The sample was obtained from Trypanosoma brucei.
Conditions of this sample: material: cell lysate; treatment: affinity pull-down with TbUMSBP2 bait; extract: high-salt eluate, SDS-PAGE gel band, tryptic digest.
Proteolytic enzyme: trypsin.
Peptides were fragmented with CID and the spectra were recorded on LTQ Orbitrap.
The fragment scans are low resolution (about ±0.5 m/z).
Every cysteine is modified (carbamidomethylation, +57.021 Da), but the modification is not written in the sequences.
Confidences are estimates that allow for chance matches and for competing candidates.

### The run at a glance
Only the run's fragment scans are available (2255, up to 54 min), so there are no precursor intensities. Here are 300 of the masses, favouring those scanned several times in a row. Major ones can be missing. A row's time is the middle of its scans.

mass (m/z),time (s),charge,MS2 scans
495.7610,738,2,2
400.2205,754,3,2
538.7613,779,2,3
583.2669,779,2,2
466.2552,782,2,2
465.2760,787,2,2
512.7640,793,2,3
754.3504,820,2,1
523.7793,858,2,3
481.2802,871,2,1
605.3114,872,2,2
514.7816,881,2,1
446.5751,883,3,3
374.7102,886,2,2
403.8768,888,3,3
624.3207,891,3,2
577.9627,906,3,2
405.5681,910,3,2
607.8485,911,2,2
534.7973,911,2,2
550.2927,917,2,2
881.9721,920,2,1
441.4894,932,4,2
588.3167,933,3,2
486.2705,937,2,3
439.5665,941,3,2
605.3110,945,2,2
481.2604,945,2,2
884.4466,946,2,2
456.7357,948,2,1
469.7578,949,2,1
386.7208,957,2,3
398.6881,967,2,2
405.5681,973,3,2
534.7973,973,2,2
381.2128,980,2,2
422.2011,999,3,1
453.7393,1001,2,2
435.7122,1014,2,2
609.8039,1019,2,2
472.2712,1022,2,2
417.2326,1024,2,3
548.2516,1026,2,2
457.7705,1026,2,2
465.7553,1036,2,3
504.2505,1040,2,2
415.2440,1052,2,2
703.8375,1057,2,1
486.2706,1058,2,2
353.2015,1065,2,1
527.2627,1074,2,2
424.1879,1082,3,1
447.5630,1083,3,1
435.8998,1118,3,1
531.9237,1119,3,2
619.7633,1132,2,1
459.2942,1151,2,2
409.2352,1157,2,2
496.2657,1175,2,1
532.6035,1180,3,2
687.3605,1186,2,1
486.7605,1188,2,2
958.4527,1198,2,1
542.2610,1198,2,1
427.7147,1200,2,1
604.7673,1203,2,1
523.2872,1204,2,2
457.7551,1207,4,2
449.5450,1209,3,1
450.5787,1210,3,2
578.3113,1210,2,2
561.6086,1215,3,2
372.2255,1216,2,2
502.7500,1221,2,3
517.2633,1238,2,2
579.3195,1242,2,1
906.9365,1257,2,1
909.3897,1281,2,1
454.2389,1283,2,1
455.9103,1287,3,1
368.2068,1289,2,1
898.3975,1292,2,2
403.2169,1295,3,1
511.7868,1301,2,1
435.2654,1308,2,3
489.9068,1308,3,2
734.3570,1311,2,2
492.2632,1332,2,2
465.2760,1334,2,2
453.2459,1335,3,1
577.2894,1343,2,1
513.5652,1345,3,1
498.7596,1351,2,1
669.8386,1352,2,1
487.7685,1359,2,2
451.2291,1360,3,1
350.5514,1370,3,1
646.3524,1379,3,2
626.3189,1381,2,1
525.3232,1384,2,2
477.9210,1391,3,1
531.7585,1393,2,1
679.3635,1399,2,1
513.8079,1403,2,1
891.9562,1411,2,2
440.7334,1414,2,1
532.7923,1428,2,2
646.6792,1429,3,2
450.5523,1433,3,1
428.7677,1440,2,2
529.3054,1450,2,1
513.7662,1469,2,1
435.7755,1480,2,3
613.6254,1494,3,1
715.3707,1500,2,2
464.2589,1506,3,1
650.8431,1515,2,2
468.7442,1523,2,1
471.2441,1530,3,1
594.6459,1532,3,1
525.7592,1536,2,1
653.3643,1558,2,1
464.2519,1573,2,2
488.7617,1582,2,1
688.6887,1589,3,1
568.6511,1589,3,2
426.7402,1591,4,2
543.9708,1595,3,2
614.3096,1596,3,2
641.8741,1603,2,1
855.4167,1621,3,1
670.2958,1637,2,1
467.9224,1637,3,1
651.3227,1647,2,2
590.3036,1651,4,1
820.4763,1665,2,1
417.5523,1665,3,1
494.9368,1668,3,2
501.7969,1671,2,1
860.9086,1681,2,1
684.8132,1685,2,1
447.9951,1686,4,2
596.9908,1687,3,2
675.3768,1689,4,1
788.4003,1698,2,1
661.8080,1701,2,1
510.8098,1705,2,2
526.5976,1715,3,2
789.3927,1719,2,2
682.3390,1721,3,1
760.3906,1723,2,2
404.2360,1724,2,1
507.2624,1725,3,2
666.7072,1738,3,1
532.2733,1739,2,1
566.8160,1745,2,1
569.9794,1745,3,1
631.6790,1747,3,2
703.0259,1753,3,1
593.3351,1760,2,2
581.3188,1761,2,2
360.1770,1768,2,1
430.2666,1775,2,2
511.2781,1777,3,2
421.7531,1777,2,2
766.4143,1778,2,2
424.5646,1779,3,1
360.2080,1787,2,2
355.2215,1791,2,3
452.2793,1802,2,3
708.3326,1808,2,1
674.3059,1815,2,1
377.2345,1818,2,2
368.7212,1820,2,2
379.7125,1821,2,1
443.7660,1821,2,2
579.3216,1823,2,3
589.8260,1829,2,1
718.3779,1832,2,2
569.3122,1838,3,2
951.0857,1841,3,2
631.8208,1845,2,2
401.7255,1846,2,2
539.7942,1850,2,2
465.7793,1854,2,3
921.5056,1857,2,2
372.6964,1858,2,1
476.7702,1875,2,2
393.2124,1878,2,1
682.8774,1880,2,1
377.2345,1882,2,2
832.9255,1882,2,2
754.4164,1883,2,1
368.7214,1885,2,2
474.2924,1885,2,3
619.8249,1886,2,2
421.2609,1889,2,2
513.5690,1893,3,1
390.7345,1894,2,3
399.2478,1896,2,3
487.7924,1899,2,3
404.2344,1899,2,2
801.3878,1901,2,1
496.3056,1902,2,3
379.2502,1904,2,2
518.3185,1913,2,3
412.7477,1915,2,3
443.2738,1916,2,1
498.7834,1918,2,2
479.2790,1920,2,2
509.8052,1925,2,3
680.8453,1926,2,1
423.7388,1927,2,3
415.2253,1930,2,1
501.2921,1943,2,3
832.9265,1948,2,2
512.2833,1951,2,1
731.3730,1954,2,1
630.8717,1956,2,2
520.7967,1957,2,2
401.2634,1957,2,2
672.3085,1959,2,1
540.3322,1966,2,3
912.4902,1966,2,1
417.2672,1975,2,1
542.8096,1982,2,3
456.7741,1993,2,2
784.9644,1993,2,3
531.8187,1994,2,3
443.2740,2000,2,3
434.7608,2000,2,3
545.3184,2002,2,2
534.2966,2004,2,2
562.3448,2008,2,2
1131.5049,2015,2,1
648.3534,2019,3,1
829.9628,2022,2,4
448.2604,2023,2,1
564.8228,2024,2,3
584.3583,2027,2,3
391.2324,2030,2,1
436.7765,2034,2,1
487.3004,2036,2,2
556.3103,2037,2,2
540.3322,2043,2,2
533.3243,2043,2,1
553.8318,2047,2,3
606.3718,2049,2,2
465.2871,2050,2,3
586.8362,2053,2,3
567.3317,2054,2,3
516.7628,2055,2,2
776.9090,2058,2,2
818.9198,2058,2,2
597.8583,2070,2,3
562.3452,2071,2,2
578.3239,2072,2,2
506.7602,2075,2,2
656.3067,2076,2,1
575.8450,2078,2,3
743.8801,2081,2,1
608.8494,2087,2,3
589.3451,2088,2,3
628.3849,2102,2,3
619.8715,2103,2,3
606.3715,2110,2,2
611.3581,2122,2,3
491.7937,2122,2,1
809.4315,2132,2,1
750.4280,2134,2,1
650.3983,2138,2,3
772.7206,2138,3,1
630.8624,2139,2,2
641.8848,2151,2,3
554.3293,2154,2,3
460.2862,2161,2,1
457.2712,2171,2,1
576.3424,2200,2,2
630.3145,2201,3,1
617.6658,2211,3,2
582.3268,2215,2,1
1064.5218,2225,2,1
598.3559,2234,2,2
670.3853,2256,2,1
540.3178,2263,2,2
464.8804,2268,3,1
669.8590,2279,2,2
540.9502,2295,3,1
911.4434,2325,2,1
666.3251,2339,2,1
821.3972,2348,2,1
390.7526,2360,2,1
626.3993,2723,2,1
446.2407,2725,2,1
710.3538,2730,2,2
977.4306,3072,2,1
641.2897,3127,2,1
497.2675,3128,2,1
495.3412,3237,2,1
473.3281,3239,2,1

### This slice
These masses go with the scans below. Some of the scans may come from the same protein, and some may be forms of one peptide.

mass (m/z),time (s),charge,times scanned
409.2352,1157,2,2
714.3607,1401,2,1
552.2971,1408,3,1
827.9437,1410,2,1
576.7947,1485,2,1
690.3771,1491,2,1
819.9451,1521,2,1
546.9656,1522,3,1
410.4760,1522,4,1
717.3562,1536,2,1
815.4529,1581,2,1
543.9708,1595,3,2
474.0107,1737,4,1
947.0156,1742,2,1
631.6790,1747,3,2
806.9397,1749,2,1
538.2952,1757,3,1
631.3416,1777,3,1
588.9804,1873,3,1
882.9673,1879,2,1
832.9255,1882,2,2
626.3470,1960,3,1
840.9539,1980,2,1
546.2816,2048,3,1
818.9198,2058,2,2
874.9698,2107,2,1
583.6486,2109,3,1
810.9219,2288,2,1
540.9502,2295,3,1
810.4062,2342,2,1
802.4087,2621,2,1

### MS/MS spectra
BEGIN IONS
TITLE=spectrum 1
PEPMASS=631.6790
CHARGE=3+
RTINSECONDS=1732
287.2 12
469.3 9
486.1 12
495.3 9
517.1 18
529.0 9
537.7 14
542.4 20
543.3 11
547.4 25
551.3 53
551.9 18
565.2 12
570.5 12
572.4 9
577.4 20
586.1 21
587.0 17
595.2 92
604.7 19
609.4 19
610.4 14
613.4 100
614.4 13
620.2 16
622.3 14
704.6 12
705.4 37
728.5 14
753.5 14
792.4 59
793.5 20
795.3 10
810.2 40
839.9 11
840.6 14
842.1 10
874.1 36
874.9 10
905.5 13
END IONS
Plausible peptides:
  KKQFTPEEISAM(ox)VLQK	high
Fragment annotation: {"y(4)-18": 469.3, "b(9)-18^2": 542.4, "b(9)^2": 551.3, "b(10)^2": 595.2, "y(6)": 705.4, "b(13)^2": 753.5, "y(7)": 792.4, "y(7) 13C": 793.5, "b(14)^2": 810.2, "b(15)^2": 874.1, "y(8)": 905.5}

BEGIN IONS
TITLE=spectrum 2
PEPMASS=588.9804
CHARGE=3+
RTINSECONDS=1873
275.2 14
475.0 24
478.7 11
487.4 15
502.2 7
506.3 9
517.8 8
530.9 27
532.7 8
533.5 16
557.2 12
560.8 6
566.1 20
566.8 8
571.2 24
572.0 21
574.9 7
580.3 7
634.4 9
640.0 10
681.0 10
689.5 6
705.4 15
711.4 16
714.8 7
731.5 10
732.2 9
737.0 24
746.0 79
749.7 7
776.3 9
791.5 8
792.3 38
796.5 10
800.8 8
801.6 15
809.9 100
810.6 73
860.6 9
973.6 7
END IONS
Relative to scan 1, the neutral mass is about 128.10 Da lighter. Shared peaks include that scan's y(6) and y(7). Moved by the same mass, divided by the ion's charge: scan 1's b(10)^2 to 530.9 (b(9)^2 here), b(13)^2 to 689.5 (b(12)^2 here), b(14)^2 to 746.0 (b(13)^2 here), b(15)^2 to 809.9 (b(14)^2 here).
Plausible peptides:
  KQFTPEEISAM(ox)VLQK	very high
Fragment annotation: {"y(2)": 275.2, "y(4)": 487.4, "y(9)^2": 517.8, "b(9)^2": 530.9, "y(5)": 634.4, "b(11)^2": 640.0, "b(12)^2": 689.5, "y(6)": 705.4, "b(6)": 731.5, "b(13)-18^2": 737.0, "b(13)^2": 746.0, "y(7)": 792.3, "b(14)^2": 809.9, "b(7)": 860.6, "b(8)": 973.6}

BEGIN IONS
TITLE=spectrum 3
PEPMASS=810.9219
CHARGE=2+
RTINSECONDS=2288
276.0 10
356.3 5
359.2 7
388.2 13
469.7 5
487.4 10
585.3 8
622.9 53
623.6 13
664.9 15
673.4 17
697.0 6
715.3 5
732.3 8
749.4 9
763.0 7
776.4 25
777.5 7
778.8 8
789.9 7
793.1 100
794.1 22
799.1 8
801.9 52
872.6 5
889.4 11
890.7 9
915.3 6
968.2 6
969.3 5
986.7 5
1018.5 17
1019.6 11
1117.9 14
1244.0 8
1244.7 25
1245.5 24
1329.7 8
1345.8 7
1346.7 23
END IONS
Plausible peptides:
  QFTPEEISAMVLQK	very high
Fragment annotation: {"b(2)": 276.0, "b(3)-18": 359.2, "y(3)": 388.2, "y(4)": 487.4, "b(5)-18": 585.3, "y(11)^2": 622.9, "y(12)^2": 673.4, "b(6)-17": 715.3, "b(6)": 732.3, "y(7)": 776.4, "y(7) 13C": 777.5, "prec-18^2": 801.9, "y(8)-17": 872.6, "y(8)": 889.4, "b(8)-17": 915.3, "y(9)": 1018.5, "y(9) 13C": 1019.6, "y(11)": 1244.7, "y(11) 13C": 1245.5, "b(12)-17": 1329.7, "y(12)": 1345.8, "b(12)": 1346.7}

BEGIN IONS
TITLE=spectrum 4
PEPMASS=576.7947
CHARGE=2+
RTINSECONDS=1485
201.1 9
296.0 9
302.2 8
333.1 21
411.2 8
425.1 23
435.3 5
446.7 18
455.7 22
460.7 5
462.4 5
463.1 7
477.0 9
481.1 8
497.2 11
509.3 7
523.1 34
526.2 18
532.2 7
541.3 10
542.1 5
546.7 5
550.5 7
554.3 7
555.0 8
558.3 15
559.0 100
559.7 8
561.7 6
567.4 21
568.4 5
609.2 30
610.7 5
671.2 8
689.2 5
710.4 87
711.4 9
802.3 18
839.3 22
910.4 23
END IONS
Plausible peptides:
  EIAETYLGEK	very high
Fragment annotation: {"b(3)-18 or y(5)-18^2": 296.0, "y(3)": 333.1, "b(4)-18": 425.1, "y(8)-18^2": 446.7, "y(8)^2": 455.7, "b(5)-18": 526.2, "y(5)": 609.2, "b(6)-18": 689.2, "y(6)": 710.4, "y(6) 13C": 711.4, "b(7)-18": 802.3, "y(7)": 839.3, "y(8)": 910.4}

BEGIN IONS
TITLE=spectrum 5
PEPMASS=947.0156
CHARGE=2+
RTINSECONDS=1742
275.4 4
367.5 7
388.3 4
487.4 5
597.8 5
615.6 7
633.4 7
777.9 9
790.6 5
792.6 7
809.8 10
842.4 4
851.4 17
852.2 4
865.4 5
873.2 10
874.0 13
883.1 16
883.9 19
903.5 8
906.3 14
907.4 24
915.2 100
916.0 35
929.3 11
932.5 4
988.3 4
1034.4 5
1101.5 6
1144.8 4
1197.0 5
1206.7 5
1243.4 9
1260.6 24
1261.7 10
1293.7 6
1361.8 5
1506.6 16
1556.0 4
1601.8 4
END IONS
Relative to scan 2, this peptide measures about 128.10 Da heavier. Shared peaks include that scan's y(2), y(4) and y(7). Shifted by that mass: scan 2's b(7) to 988.3 (b(8) here), b(8) to 1101.5 (b(9) here).
Plausible peptides:
  KKQFTPEEISAM(ox)VLQK	very high
Fragment annotation: {"y(2)": 275.4, "b(3)-18": 367.5, "y(3)": 388.3, "y(4)": 487.4, "b(5)": 633.4, "y(7)": 792.6, "b(14)^2 or y(14)-18^2": 809.8, "b(7)-17": 842.4, "b(15)^2 or y(15)-18^2": 874.0, "y(15)^2": 883.1, "b(8)": 988.3, "y(9)": 1034.4, "b(9)": 1101.5, "y(11)": 1260.6, "y(11) 13C": 1261.7, "y(12)": 1361.8, "b(14)-17": 1601.8}

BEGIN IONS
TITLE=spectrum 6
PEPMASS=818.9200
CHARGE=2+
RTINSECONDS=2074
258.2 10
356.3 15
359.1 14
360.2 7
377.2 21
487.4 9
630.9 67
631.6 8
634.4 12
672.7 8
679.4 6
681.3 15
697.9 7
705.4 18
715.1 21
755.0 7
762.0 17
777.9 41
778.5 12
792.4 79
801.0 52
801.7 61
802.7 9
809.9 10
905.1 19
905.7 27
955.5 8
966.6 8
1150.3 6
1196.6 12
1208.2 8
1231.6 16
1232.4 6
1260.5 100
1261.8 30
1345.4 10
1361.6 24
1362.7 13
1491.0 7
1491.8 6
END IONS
Against scan 3, this peptide measures about 16.00 Da heavier. The peaks in common include that scan's y(4). Moved by the same mass, divided by the ion's charge: that scan's b(12) to 1362.7, y(7) to 792.4, y(11) to 1260.5, y(11)^2 to 630.9, y(12) to 1361.6.
Plausible peptides:
  QFTPEEISAM(ox)VLQK	very high
Fragment annotation: {"b(2)-18 or y(2)-17": 258.2, "b(3)-18": 359.1, "b(3)": 377.2, "y(4)": 487.4, "y(11)^2": 630.9, "y(5)": 634.4, "y(12)^2": 681.3, "y(6)": 705.4, "y(13)^2": 755.0, "y(7)": 792.4, "prec-18^2": 809.9, "b(11)-18": 1231.6, "b(11)-18 13C": 1232.4, "y(11)": 1260.5, "y(12)": 1361.6, "b(12)": 1362.7}

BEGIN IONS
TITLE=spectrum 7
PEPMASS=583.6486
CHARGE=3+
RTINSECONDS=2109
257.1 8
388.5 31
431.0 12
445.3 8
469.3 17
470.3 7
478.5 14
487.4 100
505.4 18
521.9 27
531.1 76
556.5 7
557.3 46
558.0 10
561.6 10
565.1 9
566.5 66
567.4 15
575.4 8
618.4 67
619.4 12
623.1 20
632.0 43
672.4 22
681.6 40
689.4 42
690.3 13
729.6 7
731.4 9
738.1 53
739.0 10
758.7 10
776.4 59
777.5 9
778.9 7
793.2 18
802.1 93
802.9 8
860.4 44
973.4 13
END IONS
Compared with scan 2, the neutral mass is about 16.00 Da lighter. Shared peaks include scan 2's b(6), b(7), b(8) and b(9)^2. Moved by the same mass, divided by the ion's charge: that scan's b(11)^2 to 632.0, b(12)^2 to 681.6, b(13)^2 to 738.1, b(14)^2 to 802.1, y(5) to 618.4.
Plausible peptides:
  KQFTPEEISAMVLQK	very high
Fragment annotation: {"y(3) or y(7)^2": 388.5, "b(7)^2": 431.0, "y(8)^2": 445.3, "y(4)-18": 469.3, "b(8)-18^2": 478.5, "y(4) or b(8)^2": 487.4, "b(4)": 505.4, "b(9)-18^2": 521.9, "b(9)^2": 531.1, "b(10)-18^2": 557.3, "b(10)^2": 566.5, "y(5)": 618.4, "y(5) 13C": 619.4, "y(11)^2 or b(11)-18^2": 623.1, "b(11)^2": 632.0, "y(6)-17 or b(12)-18^2": 672.4, "b(12)^2": 681.6, "y(6)": 689.4, "y(6) 13C": 690.3, "b(6)": 731.4, "b(13)^2": 738.1, "y(7)": 776.4, "y(7) 13C": 777.5, "b(14)-18^2": 793.2, "b(14)^2": 802.1, "b(7)": 860.4, "b(8)": 973.4}

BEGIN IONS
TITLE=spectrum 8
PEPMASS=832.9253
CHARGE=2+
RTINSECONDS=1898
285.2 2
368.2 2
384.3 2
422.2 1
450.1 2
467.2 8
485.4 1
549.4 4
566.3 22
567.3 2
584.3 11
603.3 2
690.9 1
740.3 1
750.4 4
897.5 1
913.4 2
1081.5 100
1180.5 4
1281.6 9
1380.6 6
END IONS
Plausible peptides:
  NAVVTVPAYFNDAQR	very high
Fragment annotation: {"b(4)": 384.3, "b(5)-18": 467.2, "b(5)": 485.4, "b(6)-18": 566.3, "b(6)": 584.3, "y(5)": 603.3, "y(6)": 750.4, "b(9)-18": 897.5, "y(7)": 913.4, "y(9)": 1081.5, "y(10)": 1180.5, "y(11)": 1281.6, "y(12)": 1380.6}

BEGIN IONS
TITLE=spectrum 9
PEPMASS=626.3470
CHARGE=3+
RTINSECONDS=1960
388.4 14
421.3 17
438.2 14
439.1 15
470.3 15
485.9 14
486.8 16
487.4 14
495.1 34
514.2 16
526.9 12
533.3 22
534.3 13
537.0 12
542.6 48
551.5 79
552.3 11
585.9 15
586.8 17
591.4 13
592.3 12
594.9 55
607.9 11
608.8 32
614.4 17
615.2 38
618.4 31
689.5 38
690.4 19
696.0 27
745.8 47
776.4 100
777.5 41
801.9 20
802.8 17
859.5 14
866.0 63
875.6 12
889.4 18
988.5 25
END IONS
Compared with scan 1, the neutral mass is about 16.00 Da lighter. Recurring here: that scan's b(9)^2 and b(10)^2. Moved by the same mass, divided by the ion's charge: that scan's b(13)^2 to 745.8, b(15)^2 to 866.0, y(6) to 689.5, y(7) to 776.4, y(8) to 889.4.
Plausible peptides:
  KKQFTPEEISAMVLQK	very high
Fragment annotation: {"y(3)": 388.4, "y(4)-17": 470.3, "b(8)-18^2": 485.9, "y(4)": 487.4, "b(8)^2": 495.1, "b(9)^2": 551.5, "b(10)-18^2": 585.9, "b(10)^2": 594.9, "y(5)": 618.4, "y(6)": 689.5, "y(6) 13C": 690.4, "b(12)^2": 696.0, "b(13)^2": 745.8, "y(7)": 776.4, "y(7) 13C": 777.5, "b(14)^2 or y(14)-18^2": 801.9, "b(7)": 859.5, "b(15)^2": 866.0, "y(8)": 889.4, "b(8)": 988.5}

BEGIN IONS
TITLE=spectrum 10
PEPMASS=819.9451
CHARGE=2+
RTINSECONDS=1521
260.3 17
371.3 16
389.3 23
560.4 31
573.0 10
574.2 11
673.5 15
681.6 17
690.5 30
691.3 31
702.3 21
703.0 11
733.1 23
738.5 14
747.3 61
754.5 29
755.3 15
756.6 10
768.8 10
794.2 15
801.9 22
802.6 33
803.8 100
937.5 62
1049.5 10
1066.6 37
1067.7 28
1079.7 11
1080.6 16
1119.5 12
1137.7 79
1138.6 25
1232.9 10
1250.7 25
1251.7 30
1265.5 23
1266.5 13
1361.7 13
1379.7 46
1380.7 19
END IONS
Plausible peptides:
  MKEIAETYLGEKVK	very high
Fragment annotation: {"b(2)": 260.3, "b(3)-18": 371.3, "b(3)": 389.3, "y(5)": 560.4, "y(6)": 673.5, "y(12)-18^2": 681.6, "y(12)^2": 690.5, "b(6)": 702.3, "y(13)^2": 754.5, "y(8)": 937.5, "y(9)-17": 1049.5, "y(9)": 1066.6, "y(9) 13C": 1067.7, "b(9)": 1079.7, "y(10)": 1137.7, "y(10) 13C": 1138.6, "y(11)": 1250.7, "b(11)": 1265.5, "b(11) 13C": 1266.5, "y(12)-18": 1361.7, "y(12)": 1379.7, "y(12) 13C": 1380.7}

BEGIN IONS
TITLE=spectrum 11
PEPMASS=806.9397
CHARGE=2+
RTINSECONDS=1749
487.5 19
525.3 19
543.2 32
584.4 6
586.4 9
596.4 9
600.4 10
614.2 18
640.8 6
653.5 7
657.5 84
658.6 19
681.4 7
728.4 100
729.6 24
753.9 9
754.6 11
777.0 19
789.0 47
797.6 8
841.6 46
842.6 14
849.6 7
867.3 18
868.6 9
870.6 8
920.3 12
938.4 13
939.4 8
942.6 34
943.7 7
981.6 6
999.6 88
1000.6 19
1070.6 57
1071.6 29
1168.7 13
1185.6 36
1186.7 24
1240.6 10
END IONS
Plausible peptides:
  (pyro)-QSTKDAGTIAGLNVVR	very high
Fragment annotation: {"y(4)": 487.5, "b(5)-18": 525.3, "b(5)": 543.2, "y(12)-18^2": 584.4, "a(6)": 586.4, "b(6)-18": 596.4, "y(5)": 600.4, "b(6)": 614.2, "b(7)-18": 653.5, "y(6)": 657.5, "y(6) 13C": 658.6, "y(7)": 728.4, "y(7) 13C": 729.6, "y(8)": 841.6, "y(8) 13C": 842.6, "b(9)-18": 867.3, "b(10)-18": 938.4, "y(9)": 942.6, "y(9) 13C": 943.7, "y(10)-18": 981.6, "y(10)": 999.6, "y(10) 13C": 1000.6, "y(11)": 1070.6, "y(11) 13C": 1071.6, "y(12)-17": 1168.7, "y(12)": 1185.6, "y(12) 13C": 1186.7, "b(13)": 1240.6}

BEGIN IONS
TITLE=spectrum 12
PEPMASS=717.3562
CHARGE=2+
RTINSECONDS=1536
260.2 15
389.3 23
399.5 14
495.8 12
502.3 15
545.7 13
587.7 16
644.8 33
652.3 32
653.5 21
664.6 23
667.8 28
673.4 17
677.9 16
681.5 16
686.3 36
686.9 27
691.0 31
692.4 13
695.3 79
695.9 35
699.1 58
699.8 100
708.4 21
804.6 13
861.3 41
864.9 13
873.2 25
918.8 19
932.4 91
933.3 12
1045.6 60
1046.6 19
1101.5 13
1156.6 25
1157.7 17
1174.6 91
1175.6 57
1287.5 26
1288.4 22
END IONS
Relative to scan 10, the neutral mass is about 205.18 Da lighter. The peaks in common include scan 10's b(2) and b(3). Moved by the same mass, divided by the ion's charge: that scan's y(9) to 861.3 (y(7) here), y(10) to 932.4 (y(8) here), y(11) to 1045.6 (y(9) here), y(12) to 1174.6 (y(10) here), y(12)^2 to 587.7 (y(10)^2 here).
Plausible peptides:
  MKEIAETYLGEK with a sodium ion in place of a proton (+21.982 Da) (unlocalised)	high
Fragment annotation: {"b(2)": 260.2, "b(3)": 389.3, "b(4)": 502.3, "y(10)^2": 587.7, "y(11)^2": 652.3, "y(6)-18": 692.4, "prec-18^2": 708.4, "y(7)": 861.3, "y(8)": 932.4, "y(8) 13C": 933.3, "y(9)": 1045.6, "y(9) 13C": 1046.6, "b(9)": 1101.5, "y(10)-18": 1156.6, "y(10)-18 13C": 1157.7, "y(10)": 1174.6, "y(10) 13C": 1175.6, "b(11)": 1287.5, "b(11) 13C": 1288.4}

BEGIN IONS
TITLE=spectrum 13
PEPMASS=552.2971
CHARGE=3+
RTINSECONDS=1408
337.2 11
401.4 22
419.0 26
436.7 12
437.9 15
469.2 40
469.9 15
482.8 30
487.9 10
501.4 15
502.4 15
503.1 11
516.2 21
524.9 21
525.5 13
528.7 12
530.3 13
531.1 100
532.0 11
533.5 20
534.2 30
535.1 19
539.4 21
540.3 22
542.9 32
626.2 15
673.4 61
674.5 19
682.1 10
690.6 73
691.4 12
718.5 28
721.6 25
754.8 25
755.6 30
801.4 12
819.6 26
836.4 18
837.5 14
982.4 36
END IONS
Compared with scan 10, the neutral mass is about 15.99 Da heavier. Shared peaks include scan 10's y(6) and y(12)^2. Shifted by that mass: that scan's b(6) to 718.5.
Plausible peptides:
  M(ox)KEIAETYLGEKVK	very high
Fragment annotation: {"y(6)^2": 337.2, "b(7)-18^2": 401.4, "y(7)^2": 419.0, "y(8)^2": 469.2, "b(8)-18^2": 482.8, "y(4)": 503.1, "y(9)^2": 534.2, "b(9)-18^2": 539.4, "y(11)^2": 626.2, "y(6)": 673.4, "y(6) 13C": 674.5, "y(12)^2": 690.6, "b(6)": 718.5, "b(13)^2 or y(13)^2": 754.8, "b(7)-18": 801.4, "y(7)": 836.4, "b(8)": 982.4}

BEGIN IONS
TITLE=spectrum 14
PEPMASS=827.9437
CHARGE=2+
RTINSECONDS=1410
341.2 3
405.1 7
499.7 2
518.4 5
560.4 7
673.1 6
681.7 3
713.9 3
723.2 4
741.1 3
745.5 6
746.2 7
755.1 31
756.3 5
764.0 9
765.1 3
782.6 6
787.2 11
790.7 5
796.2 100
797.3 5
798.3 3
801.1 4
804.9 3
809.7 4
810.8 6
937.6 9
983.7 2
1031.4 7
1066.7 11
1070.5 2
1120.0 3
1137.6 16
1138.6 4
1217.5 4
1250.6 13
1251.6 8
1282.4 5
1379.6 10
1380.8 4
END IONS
Against scan 10, this peptide measures about 16.00 Da heavier. Shared peaks include scan 10's y(5), y(8), y(9), y(10), y(11) and y(12). Shifted by that mass: that scan's b(3) to 405.1.
Plausible peptides:
  M(ox)KEIAETYLGEKVK	very high
Fragment annotation: {"b(3)": 405.1, "b(4)": 518.4, "y(5)": 560.4, "y(8)": 937.6, "y(9)": 1066.7, "y(10)": 1137.6, "y(10) 13C": 1138.6, "y(11)": 1250.6, "y(11) 13C": 1251.6, "y(12)": 1379.6, "y(12) 13C": 1380.8}

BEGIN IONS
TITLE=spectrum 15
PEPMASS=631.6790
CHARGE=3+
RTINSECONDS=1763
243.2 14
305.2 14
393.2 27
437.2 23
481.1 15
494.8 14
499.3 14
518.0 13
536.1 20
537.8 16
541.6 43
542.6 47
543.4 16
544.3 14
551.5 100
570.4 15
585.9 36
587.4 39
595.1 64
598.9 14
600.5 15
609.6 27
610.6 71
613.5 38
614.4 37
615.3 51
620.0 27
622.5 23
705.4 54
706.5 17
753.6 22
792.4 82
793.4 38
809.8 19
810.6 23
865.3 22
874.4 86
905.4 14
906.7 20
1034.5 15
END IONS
The same precursor as scan 1. The peaks in common include scan 1's b(9)^2, b(10)^2, b(13)^2, b(15)^2, y(6), y(7) and y(8).
Plausible peptides:
  KKQFTPEEISAM(ox)VLQK	high
Fragment annotation: {"b(8)^2": 494.8, "y(9)^2": 518.0, "b(9)^2": 551.5, "b(10)-18^2": 585.9, "b(10)^2": 595.1, "b(5)-18": 615.3, "y(6)": 705.4, "y(6) 13C": 706.5, "b(13)^2": 753.6, "y(7)": 792.4, "y(7) 13C": 793.4, "b(14)^2 or y(14)-18^2": 809.8, "b(15)^2": 874.4, "y(8)": 905.4, "y(9)": 1034.5}

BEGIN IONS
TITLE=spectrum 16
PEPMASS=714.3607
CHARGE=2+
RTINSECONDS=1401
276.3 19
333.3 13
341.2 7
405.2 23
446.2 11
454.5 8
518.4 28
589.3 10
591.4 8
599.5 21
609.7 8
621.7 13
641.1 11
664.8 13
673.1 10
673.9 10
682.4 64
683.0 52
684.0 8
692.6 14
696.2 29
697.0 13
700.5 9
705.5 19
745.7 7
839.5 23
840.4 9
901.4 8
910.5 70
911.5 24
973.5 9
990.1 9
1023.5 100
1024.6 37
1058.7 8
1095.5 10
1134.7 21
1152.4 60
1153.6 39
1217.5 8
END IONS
Compared with scan 14, the neutral mass is about 227.17 Da lighter. Recurring here: that scan's b(3) and b(4). Moved by the same mass: that scan's y(5) to 333.3 (y(3) here), y(9) to 839.5 (y(7) here), y(10) to 910.5 (y(8) here), y(11) to 1023.5 (y(9) here).
Plausible peptides:
  M(ox)KEIAETYLGEK	very high
Fragment annotation: {"y(2) or b(2)": 276.3, "y(3)": 333.3, "b(3)": 405.2, "y(4)": 446.2, "b(4)": 518.4, "b(5)": 589.3, "y(5)-18": 591.4, "y(11)^2": 641.1, "prec-18^2": 705.5, "y(7)": 839.5, "y(7) 13C": 840.4, "y(8)": 910.5, "y(8) 13C": 911.5, "y(9)": 1023.5, "y(9) 13C": 1024.6, "b(9)": 1095.5, "b(10)-18 or y(10)-18": 1134.7, "y(10) or b(10)": 1152.4}

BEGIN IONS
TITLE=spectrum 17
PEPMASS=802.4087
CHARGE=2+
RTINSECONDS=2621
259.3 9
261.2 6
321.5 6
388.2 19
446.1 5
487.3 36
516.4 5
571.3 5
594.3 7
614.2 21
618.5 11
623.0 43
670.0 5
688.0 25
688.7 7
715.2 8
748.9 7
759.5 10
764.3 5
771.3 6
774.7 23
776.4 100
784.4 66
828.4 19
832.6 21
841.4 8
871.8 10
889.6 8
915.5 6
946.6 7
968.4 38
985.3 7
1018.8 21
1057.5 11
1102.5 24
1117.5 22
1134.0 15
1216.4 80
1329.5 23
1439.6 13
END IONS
Compared with scan 3, the neutral mass is about 17.03 Da lighter. Recurring here: scan 3's y(3), y(4), y(7), y(8), y(9) and y(11)^2. Shifted by that mass: that scan's b(2) to 259.3, b(6) to 715.2, b(12) to 1329.5.
Plausible peptides:
  (pyro)-QFTPEEISAMVLQK	very high
Fragment annotation: {"b(2)": 259.3, "y(3)": 388.2, "y(4)": 487.3, "y(5)": 618.5, "y(11)^2": 623.0, "b(6)": 715.2, "y(7)-17": 759.5, "y(7)": 776.4, "b(7)": 828.4, "y(8)": 889.6, "b(8)": 915.5, "b(9)-18": 968.4, "y(9)": 1018.8, "b(10)": 1117.5, "b(11)": 1216.4, "b(12)": 1329.5, "b(13)-18": 1439.6}

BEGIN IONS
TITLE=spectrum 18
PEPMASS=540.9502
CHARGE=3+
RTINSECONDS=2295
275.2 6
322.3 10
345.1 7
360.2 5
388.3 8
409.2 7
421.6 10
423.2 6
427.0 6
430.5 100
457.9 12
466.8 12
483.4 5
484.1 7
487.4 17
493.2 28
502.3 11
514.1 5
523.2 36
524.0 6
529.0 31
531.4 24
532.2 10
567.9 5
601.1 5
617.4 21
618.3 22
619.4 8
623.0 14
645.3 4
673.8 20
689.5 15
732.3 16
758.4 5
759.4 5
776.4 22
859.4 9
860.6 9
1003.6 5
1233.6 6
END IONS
Same neutral mass as scan 3, at another charge and at about the same time. Shared peaks include that scan's b(6), y(3), y(4), y(7) and y(11)^2.
Plausible peptides:
  QFTPEEISAMVLQK	very high
Fragment annotation: {"y(2)": 275.2, "y(6)^2": 345.1, "b(3)-17": 360.2, "y(3)": 388.3, "b(7)^2": 423.2, "b(8)-18^2": 457.9, "b(8)^2": 466.8, "y(4)": 487.4, "b(9)-18^2": 493.2, "b(9)^2": 502.3, "b(10)^2": 567.9, "b(11)^2": 617.4, "y(5)": 618.3, "y(5) 13C": 619.4, "y(11)^2": 623.0, "b(12)^2 or y(12)^2": 673.8, "y(6)": 689.5, "b(6)": 732.3, "y(7)-18": 758.4, "y(7)-17": 759.4, "y(7)": 776.4, "b(9)": 1003.6, "b(11)": 1233.6}

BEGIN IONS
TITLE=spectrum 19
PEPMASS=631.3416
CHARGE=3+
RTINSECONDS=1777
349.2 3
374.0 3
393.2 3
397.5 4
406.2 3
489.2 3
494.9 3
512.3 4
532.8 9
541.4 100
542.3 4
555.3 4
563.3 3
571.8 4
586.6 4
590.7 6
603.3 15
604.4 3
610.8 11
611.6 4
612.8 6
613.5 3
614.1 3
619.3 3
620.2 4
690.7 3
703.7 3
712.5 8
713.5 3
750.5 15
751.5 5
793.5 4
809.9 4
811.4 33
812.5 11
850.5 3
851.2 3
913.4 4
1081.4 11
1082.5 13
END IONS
Relative to scan 8, the neutral mass is about 227.17 Da heavier. Shared peaks include scan 8's y(5), y(6), y(7) and y(9). Moved by the same mass: that scan's b(4) to 611.6 (b(6) here), b(5) to 712.5 (b(7) here), b(6) to 811.4 (b(8) here).
Plausible peptides:
  VKNAVVTVPAYFNDAQR	very high
Fragment annotation: {"b(8)^2": 406.2, "y(4)": 489.2, "b(5)": 512.3, "y(9)^2": 541.4, "b(11)^2": 571.8, "y(10)^2": 590.7, "y(5)": 603.3, "y(5) 13C": 604.4, "b(6)": 611.6, "b(7)": 712.5, "b(7) 13C": 713.5, "y(6)": 750.5, "y(6) 13C": 751.5, "b(8)-18": 793.5, "b(8)": 811.4, "b(8) 13C": 812.5, "y(7)": 913.4, "y(9)": 1081.4}

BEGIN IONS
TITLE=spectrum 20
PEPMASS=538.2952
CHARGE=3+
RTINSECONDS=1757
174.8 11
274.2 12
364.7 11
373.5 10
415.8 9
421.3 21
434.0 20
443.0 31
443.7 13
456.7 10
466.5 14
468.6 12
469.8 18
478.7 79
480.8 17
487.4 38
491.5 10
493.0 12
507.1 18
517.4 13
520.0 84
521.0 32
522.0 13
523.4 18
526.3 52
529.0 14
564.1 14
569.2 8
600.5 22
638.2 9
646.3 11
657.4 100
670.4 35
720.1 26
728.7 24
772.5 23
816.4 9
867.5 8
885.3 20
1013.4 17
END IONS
Same neutral mass as scan 11, at another charge and at about the same time. The peaks in common include that scan's y(4), y(5), y(6) and y(7).
Plausible peptides:
  (pyro)-QSTKDAGTIAGLNVVR	very high
Fragment annotation: {"y(2)": 274.2, "y(3)": 373.5, "y(8)^2": 421.3, "b(9)^2": 443.0, "b(10)^2": 478.7, "y(4)": 487.4, "y(10)-18^2": 491.5, "b(5)-17": 526.3, "b(12)^2": 564.1, "y(5)": 600.5, "y(6)": 657.4, "b(14)^2": 670.4, "b(15)^2": 720.1, "y(7)": 728.7, "b(8)": 772.5, "b(9)-18": 867.5, "b(11)": 1013.4}

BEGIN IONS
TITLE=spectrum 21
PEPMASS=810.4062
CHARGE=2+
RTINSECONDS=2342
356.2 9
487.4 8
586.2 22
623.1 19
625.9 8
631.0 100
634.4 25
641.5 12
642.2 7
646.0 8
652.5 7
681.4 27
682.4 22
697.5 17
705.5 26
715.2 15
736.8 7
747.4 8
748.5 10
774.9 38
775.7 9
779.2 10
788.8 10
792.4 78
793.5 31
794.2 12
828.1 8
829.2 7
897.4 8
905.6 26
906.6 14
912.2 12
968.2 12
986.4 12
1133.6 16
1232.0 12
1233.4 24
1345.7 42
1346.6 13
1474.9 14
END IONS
Compared with scan 17, the neutral mass is about 16.00 Da heavier. The peaks in common include scan 17's b(6), b(7) and y(4). Shifted by that mass: scan 17's b(10) to 1133.6, b(12) to 1345.7, y(5) to 634.4, y(7) to 792.4, y(8) to 905.6.
Plausible peptides:
  (pyro)-QFTPEEISAM(ox)VLQK	very high
Fragment annotation: {"y(4)": 487.4, "b(5)": 586.2, "y(11)^2": 631.0, "y(5)": 634.4, "y(12)^2": 681.4, "y(6)": 705.5, "b(6)": 715.2, "y(7)": 792.4, "y(7) 13C": 793.5, "b(7)": 828.1, "b(8)-18": 897.4, "y(8)": 905.6, "y(8) 13C": 906.6, "b(9)": 986.4, "b(10)": 1133.6, "b(12)": 1345.7, "b(12) 13C": 1346.6}

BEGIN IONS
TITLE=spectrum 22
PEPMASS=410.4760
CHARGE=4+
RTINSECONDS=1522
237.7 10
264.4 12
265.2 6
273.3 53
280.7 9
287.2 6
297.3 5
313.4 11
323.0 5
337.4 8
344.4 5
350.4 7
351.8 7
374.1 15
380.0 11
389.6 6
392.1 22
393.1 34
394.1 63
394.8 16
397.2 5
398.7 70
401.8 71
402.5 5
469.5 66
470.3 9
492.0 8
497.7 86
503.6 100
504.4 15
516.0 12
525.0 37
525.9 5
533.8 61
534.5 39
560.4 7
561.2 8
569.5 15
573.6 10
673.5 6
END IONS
Relative to scan 13, the neutral mass is about 15.99 Da lighter. Recurring here: scan 13's y(4), y(6), y(6)^2, y(8)^2 and y(9)^2.
Plausible peptides:
  MKEIAETYLGEKVK	very high
Fragment annotation: {"y(8)^3": 313.4, "y(6)^2": 337.4, "b(3)": 389.6, "b(7)^2": 402.5, "y(8)^2": 469.5, "y(4)": 503.6, "y(4) 13C": 504.4, "y(9)^2": 533.8, "b(5)": 573.6, "y(6)": 673.5}

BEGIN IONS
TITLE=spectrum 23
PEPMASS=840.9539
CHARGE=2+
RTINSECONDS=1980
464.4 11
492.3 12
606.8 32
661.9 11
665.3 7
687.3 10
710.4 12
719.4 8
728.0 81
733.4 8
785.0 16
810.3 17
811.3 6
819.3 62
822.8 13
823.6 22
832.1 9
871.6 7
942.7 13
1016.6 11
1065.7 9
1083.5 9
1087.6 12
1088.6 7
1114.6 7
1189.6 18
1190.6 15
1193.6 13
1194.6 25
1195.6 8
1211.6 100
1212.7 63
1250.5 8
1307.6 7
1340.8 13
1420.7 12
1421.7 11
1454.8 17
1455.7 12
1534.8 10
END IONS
Plausible peptides: no peptide assigned

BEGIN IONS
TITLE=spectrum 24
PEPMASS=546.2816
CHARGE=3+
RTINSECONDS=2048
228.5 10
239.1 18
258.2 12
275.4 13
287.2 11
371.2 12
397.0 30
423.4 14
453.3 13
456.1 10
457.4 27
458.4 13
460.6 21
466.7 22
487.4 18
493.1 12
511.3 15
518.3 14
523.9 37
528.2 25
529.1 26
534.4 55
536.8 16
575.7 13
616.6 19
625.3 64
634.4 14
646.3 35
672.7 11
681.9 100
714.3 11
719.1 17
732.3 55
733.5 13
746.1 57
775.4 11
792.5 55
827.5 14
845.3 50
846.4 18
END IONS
Same neutral mass as scan 6, in a different charge state and at about the same time. Shared peaks include that scan's y(4), y(5) and y(7).
Plausible peptides:
  QFTPEEISAM(ox)VLQK	high
Fragment annotation: {"b(2)-18 or y(2)-17": 258.2, "y(2)": 275.4, "y(3)-17": 371.2, "y(7)^2": 397.0, "b(7)^2": 423.4, "y(8)^2": 453.3, "b(8)^2": 466.7, "y(4)": 487.4, "y(9)^2": 518.3, "b(10)^2": 575.7, "b(11)^2": 625.3, "y(5)": 634.4, "b(6)-18": 714.3, "b(6)": 732.3, "b(6) 13C": 733.5, "b(13)^2": 746.1, "y(7)": 792.5, "b(7)": 845.3, "b(7) 13C": 846.4}

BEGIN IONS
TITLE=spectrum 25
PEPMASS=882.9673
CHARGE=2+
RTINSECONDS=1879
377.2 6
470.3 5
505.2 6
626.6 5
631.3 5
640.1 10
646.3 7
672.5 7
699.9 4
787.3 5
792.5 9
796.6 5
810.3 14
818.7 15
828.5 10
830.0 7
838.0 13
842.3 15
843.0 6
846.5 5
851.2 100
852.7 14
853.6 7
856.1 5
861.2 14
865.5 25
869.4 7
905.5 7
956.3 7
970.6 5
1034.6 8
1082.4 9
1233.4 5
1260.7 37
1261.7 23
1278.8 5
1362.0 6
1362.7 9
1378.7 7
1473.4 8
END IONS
Against scan 7, this peptide measures about 16.00 Da heavier. The peaks in common include scan 7's b(4). Moved by the same mass, divided by the ion's charge: scan 7's b(11)^2 to 640.1, y(7) to 792.5.
Plausible peptides:
  KQFTPEEISAM(ox)VLQK	very high
Fragment annotation: {"y(4)-17": 470.3, "b(4)": 505.2, "b(11)^2": 640.1, "y(12)-18^2": 672.5, "y(7)": 792.5, "b(7)-18": 842.3, "y(8)": 905.5, "b(8)-17": 956.3, "y(9)": 1034.6, "y(11)": 1260.7, "y(11) 13C": 1261.7, "b(11)": 1278.8}

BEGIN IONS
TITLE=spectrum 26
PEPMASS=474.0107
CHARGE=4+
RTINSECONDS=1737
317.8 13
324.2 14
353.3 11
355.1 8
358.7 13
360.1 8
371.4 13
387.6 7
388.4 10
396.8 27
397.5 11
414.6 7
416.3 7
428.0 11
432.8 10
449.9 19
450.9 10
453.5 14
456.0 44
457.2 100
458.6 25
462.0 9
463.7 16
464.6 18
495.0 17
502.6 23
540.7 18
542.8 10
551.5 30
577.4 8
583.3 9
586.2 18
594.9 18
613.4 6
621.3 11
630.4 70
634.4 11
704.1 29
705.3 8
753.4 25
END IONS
The same neutral mass as scan 1, in a different charge state and at about the same time. Shared peaks include that scan's b(9)^2, b(10)^2 and b(13)^2.
Plausible peptides:
  KKQFTPEEISAM(ox)VLQK	very high
Fragment annotation: {"y(3)": 388.4, "y(8)^2": 453.5, "b(8)^2": 495.0, "b(9)^2": 551.5, "b(10)^2": 594.9, "b(11)^2": 630.4, "y(5)": 634.4, "b(12)^2": 704.1, "b(13)^2": 753.4}

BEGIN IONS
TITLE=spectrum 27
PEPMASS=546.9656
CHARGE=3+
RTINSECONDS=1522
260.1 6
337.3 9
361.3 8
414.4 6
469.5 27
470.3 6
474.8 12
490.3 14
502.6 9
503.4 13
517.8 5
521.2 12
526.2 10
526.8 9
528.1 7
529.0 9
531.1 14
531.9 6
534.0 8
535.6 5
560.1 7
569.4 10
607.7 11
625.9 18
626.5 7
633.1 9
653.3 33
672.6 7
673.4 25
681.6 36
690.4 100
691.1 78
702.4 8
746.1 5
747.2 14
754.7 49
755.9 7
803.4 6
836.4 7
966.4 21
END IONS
The same neutral mass as scan 22, at another charge and at about the same time. Shared peaks include that scan's y(4), y(6), y(6)^2, y(8)^2 and y(9)^2.
Plausible peptides:
  MKEIAETYLGEKVK	very high
Fragment annotation: {"b(2)": 260.1, "y(6)^2": 337.3, "a(3)": 361.3, "y(8)^2": 469.5, "b(8)-18^2": 474.8, "y(4)": 503.4, "y(9)^2": 534.0, "y(11)^2": 625.9, "y(6)": 673.4, "y(12)-18^2": 681.6, "y(12)^2": 690.4, "b(6)": 702.4, "b(13)^2": 747.2, "y(13)^2": 754.7, "b(7)": 803.4, "y(7)": 836.4, "b(8)": 966.4}

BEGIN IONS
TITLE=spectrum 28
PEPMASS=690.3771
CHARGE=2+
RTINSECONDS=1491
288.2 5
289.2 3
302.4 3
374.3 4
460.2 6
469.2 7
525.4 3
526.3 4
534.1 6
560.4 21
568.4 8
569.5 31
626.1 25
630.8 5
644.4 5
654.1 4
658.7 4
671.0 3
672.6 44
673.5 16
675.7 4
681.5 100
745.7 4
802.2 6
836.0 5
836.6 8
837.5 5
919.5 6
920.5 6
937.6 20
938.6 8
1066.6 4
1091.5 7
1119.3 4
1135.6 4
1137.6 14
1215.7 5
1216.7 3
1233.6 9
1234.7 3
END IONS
Relative to scan 4, this peptide measures about 227.16 Da heavier. Shifted by that mass: scan 4's y(3) to 560.4 (y(5) here), y(5) to 836.6 (y(7) here), y(6) to 937.6 (y(8) here), y(7) to 1066.6 (y(9) here), y(8) to 1137.6 (y(10) here).
Plausible peptides:
  EIAETYLGEKVK	very high
Fragment annotation: {"y(3)": 374.3, "y(8)^2": 469.2, "b(5)-18": 526.3, "y(9)^2": 534.1, "y(5)": 560.4, "y(10)^2": 569.5, "y(11)^2": 626.1, "y(6)": 673.5, "prec-18^2": 681.5, "y(7)": 836.6, "y(7) 13C": 837.5, "y(8)-18": 919.5, "y(8)": 937.6, "y(8) 13C": 938.6, "y(9)": 1066.6, "y(10)": 1137.6, "b(11)-18": 1215.7, "b(11)": 1233.6, "b(11) 13C": 1234.7}

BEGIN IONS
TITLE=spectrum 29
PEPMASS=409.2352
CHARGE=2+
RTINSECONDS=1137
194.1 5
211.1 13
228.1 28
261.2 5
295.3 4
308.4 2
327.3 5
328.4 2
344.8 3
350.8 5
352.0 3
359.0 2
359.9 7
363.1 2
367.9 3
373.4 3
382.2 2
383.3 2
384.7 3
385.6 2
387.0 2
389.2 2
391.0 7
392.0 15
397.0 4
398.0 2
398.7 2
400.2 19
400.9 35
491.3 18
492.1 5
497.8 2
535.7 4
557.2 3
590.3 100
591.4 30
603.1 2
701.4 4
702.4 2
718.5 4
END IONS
Plausible peptides:
  VQVMVGGK	very high
Fragment annotation: {"b(2)-17": 211.1, "b(2)": 228.1, "y(3)": 261.2, "b(3)": 327.3, "y(7)^2": 359.9, "prec-18^2": 400.2, "y(5)": 491.3, "y(5) 13C": 492.1, "b(5)": 557.2, "y(6)": 590.3, "y(6) 13C": 591.4, "y(7)-17": 701.4, "y(7)-17 13C": 702.4, "y(7)": 718.5}

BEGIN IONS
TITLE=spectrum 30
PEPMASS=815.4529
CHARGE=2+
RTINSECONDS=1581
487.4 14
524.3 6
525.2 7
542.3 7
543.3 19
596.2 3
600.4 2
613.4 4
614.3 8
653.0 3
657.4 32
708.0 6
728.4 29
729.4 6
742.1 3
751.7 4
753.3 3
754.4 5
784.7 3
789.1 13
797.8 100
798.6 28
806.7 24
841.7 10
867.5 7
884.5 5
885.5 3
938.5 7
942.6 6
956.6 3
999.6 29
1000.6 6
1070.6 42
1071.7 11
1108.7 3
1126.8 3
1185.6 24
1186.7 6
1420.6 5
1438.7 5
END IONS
Relative to scan 11, this peptide measures about 17.03 Da heavier. Shared peaks include that scan's y(5), y(6), y(7), y(8), y(9), y(10), y(11) and y(12).
Plausible peptides:
  QSTKDAGTIAGLNVVR	very high
Fragment annotation: {"y(4) or b(10)^2": 487.4, "b(5)-18": 542.3, "b(5)-17": 543.3, "y(5)": 600.4, "b(6)-18": 613.4, "b(6)-17": 614.3, "y(6)": 657.4, "y(14)^2": 708.0, "y(7)": 728.4, "y(7) 13C": 729.4, "prec-18^2": 806.7, "y(8)": 841.7, "b(9)-18": 884.5, "y(9)": 942.6, "y(10)": 999.6, "y(10) 13C": 1000.6, "y(11)": 1070.6, "y(11) 13C": 1071.7, "y(12)": 1185.6, "y(12) 13C": 1186.7, "b(15)-17": 1438.7}

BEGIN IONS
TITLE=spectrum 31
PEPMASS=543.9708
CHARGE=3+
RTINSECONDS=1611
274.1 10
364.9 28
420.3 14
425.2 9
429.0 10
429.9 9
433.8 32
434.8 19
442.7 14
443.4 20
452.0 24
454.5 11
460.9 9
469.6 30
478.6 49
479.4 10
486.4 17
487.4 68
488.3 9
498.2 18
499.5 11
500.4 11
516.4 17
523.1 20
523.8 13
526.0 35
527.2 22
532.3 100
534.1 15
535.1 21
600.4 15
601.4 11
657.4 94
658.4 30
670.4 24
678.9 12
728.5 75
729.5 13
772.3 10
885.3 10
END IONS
Same neutral mass as scan 30, in a different charge state and at about the same time. The peaks in common include that scan's y(5), y(6) and y(7).
Plausible peptides:
  QSTKDAGTIAGLNVVR	high
Fragment annotation: {"y(2)": 274.1, "y(7)^2": 364.9, "b(9)^2": 452.0, "y(4) or b(10)^2": 487.4, "y(5)": 600.4, "y(6)": 657.4, "y(6) 13C": 658.4, "b(14)^2": 678.9, "y(7)": 728.5, "y(7) 13C": 729.5}

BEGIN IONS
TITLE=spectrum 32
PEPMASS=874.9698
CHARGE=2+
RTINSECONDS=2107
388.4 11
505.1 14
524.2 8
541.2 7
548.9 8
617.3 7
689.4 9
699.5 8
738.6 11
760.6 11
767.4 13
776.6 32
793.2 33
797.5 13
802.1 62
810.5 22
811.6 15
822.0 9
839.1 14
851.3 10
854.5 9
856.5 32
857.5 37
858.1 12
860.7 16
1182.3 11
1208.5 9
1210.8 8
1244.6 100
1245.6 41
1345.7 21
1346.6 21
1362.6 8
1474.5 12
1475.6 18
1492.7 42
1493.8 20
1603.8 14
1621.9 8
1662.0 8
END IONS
Same neutral mass as scan 7, in a different charge state and at about the same time. Shared peaks include that scan's b(4), y(6) and y(7).
Plausible peptides:
  KQFTPEEISAMVLQK	very high
Fragment annotation: {"y(3)": 388.4, "b(4)": 505.1, "y(6)": 689.4, "y(7)": 776.6, "b(14)^2 or y(14)-18^2": 802.1, "y(11)": 1244.6, "y(11) 13C": 1245.6, "y(12)": 1345.7, "y(12) 13C": 1346.6, "y(13)-17": 1475.6, "y(13)": 1492.7, "y(13) 13C": 1493.8, "y(14)-17": 1603.8}

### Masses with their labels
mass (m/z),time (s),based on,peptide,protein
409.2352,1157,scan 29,VQVMVGGK,"Glucose-regulated protein 78, putative (Q384Q5)"
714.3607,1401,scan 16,M(ox)KEIAETYLGEK,"Glucose-regulated protein 78, putative (Q384Q5)"
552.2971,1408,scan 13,M(ox)KEIAETYLGEKVK,"Glucose-regulated protein 78, putative (Q384Q5)"
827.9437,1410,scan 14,M(ox)KEIAETYLGEKVK,"Glucose-regulated protein 78, putative (Q384Q5)"
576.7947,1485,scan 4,EIAETYLGEK,"Glucose-regulated protein 78, putative (Q384Q5)"
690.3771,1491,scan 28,EIAETYLGEKVK,"Glucose-regulated protein 78, putative (Q384Q5)"
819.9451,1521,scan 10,MKEIAETYLGEKVK,"Glucose-regulated protein 78, putative (Q384Q5)"
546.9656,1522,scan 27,MKEIAETYLGEKVK,"Glucose-regulated protein 78, putative (Q384Q5)"
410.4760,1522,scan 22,MKEIAETYLGEKVK,"Glucose-regulated protein 78, putative (Q384Q5)"
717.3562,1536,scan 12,MKEIAETYLGEK with a sodium ion in place of a proton (+21.982 Da) (unlocalised),"Glucose-regulated protein 78, putative (Q384Q5)"
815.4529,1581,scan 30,QSTKDAGTIAGLNVVR,"Glucose-regulated protein 78, putative (Q384Q5)"
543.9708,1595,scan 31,QSTKDAGTIAGLNVVR,"Glucose-regulated protein 78, putative (Q384Q5)"
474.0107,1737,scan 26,KKQFTPEEISAM(ox)VLQK,"Glucose-regulated protein 78, putative (Q384Q5)"
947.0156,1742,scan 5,KKQFTPEEISAM(ox)VLQK,"Glucose-regulated protein 78, putative (Q384Q5)"
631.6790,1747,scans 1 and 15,KKQFTPEEISAM(ox)VLQK,"Glucose-regulated protein 78, putative (Q384Q5)"
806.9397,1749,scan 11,(pyro)-QSTKDAGTIAGLNVVR,"Glucose-regulated protein 78, putative (Q384Q5)"
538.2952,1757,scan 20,(pyro)-QSTKDAGTIAGLNVVR,"Glucose-regulated protein 78, putative (Q384Q5)"
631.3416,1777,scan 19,VKNAVVTVPAYFNDAQR,"Glucose-regulated protein 78, putative (Q384Q5)"
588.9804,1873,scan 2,KQFTPEEISAM(ox)VLQK,"Glucose-regulated protein 78, putative (Q384Q5)"
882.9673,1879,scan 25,KQFTPEEISAM(ox)VLQK,"Glucose-regulated protein 78, putative (Q384Q5)"
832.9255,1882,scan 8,NAVVTVPAYFNDAQR,"Glucose-regulated protein 78, putative (Q384Q5)"
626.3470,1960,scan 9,KKQFTPEEISAMVLQK,"Glucose-regulated protein 78, putative (Q384Q5)"
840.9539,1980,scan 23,unassigned,-
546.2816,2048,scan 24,QFTPEEISAM(ox)VLQK,"Glucose-regulated protein 78, putative (Q384Q5)"
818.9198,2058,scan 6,QFTPEEISAM(ox)VLQK,"Glucose-regulated protein 78, putative (Q384Q5)"
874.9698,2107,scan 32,KQFTPEEISAMVLQK,"Glucose-regulated protein 78, putative (Q384Q5)"
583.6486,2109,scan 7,KQFTPEEISAMVLQK,"Glucose-regulated protein 78, putative (Q384Q5)"
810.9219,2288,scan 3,QFTPEEISAMVLQK,"Glucose-regulated protein 78, putative (Q384Q5)"
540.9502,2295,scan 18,QFTPEEISAMVLQK,"Glucose-regulated protein 78, putative (Q384Q5)"
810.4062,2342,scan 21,(pyro)-QFTPEEISAM(ox)VLQK,"Glucose-regulated protein 78, putative (Q384Q5)"
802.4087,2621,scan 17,(pyro)-QFTPEEISAMVLQK,"Glucose-regulated protein 78, putative (Q384Q5)"

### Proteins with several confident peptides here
- Scans 1, 2, 3, 4, 5, 6, 7, 8, 9, 10, 11, 12, 13, 14, 15, 16, 17, 18, 19, 20, 21, 22, 24, 25, 26, 27, 28, 29, 30, 31 and 32: 11 peptides of Glucose-regulated protein 78, putative (Tb11.02.5450, Q384Q5). These scans cover residues 132-200 of its 653 residues.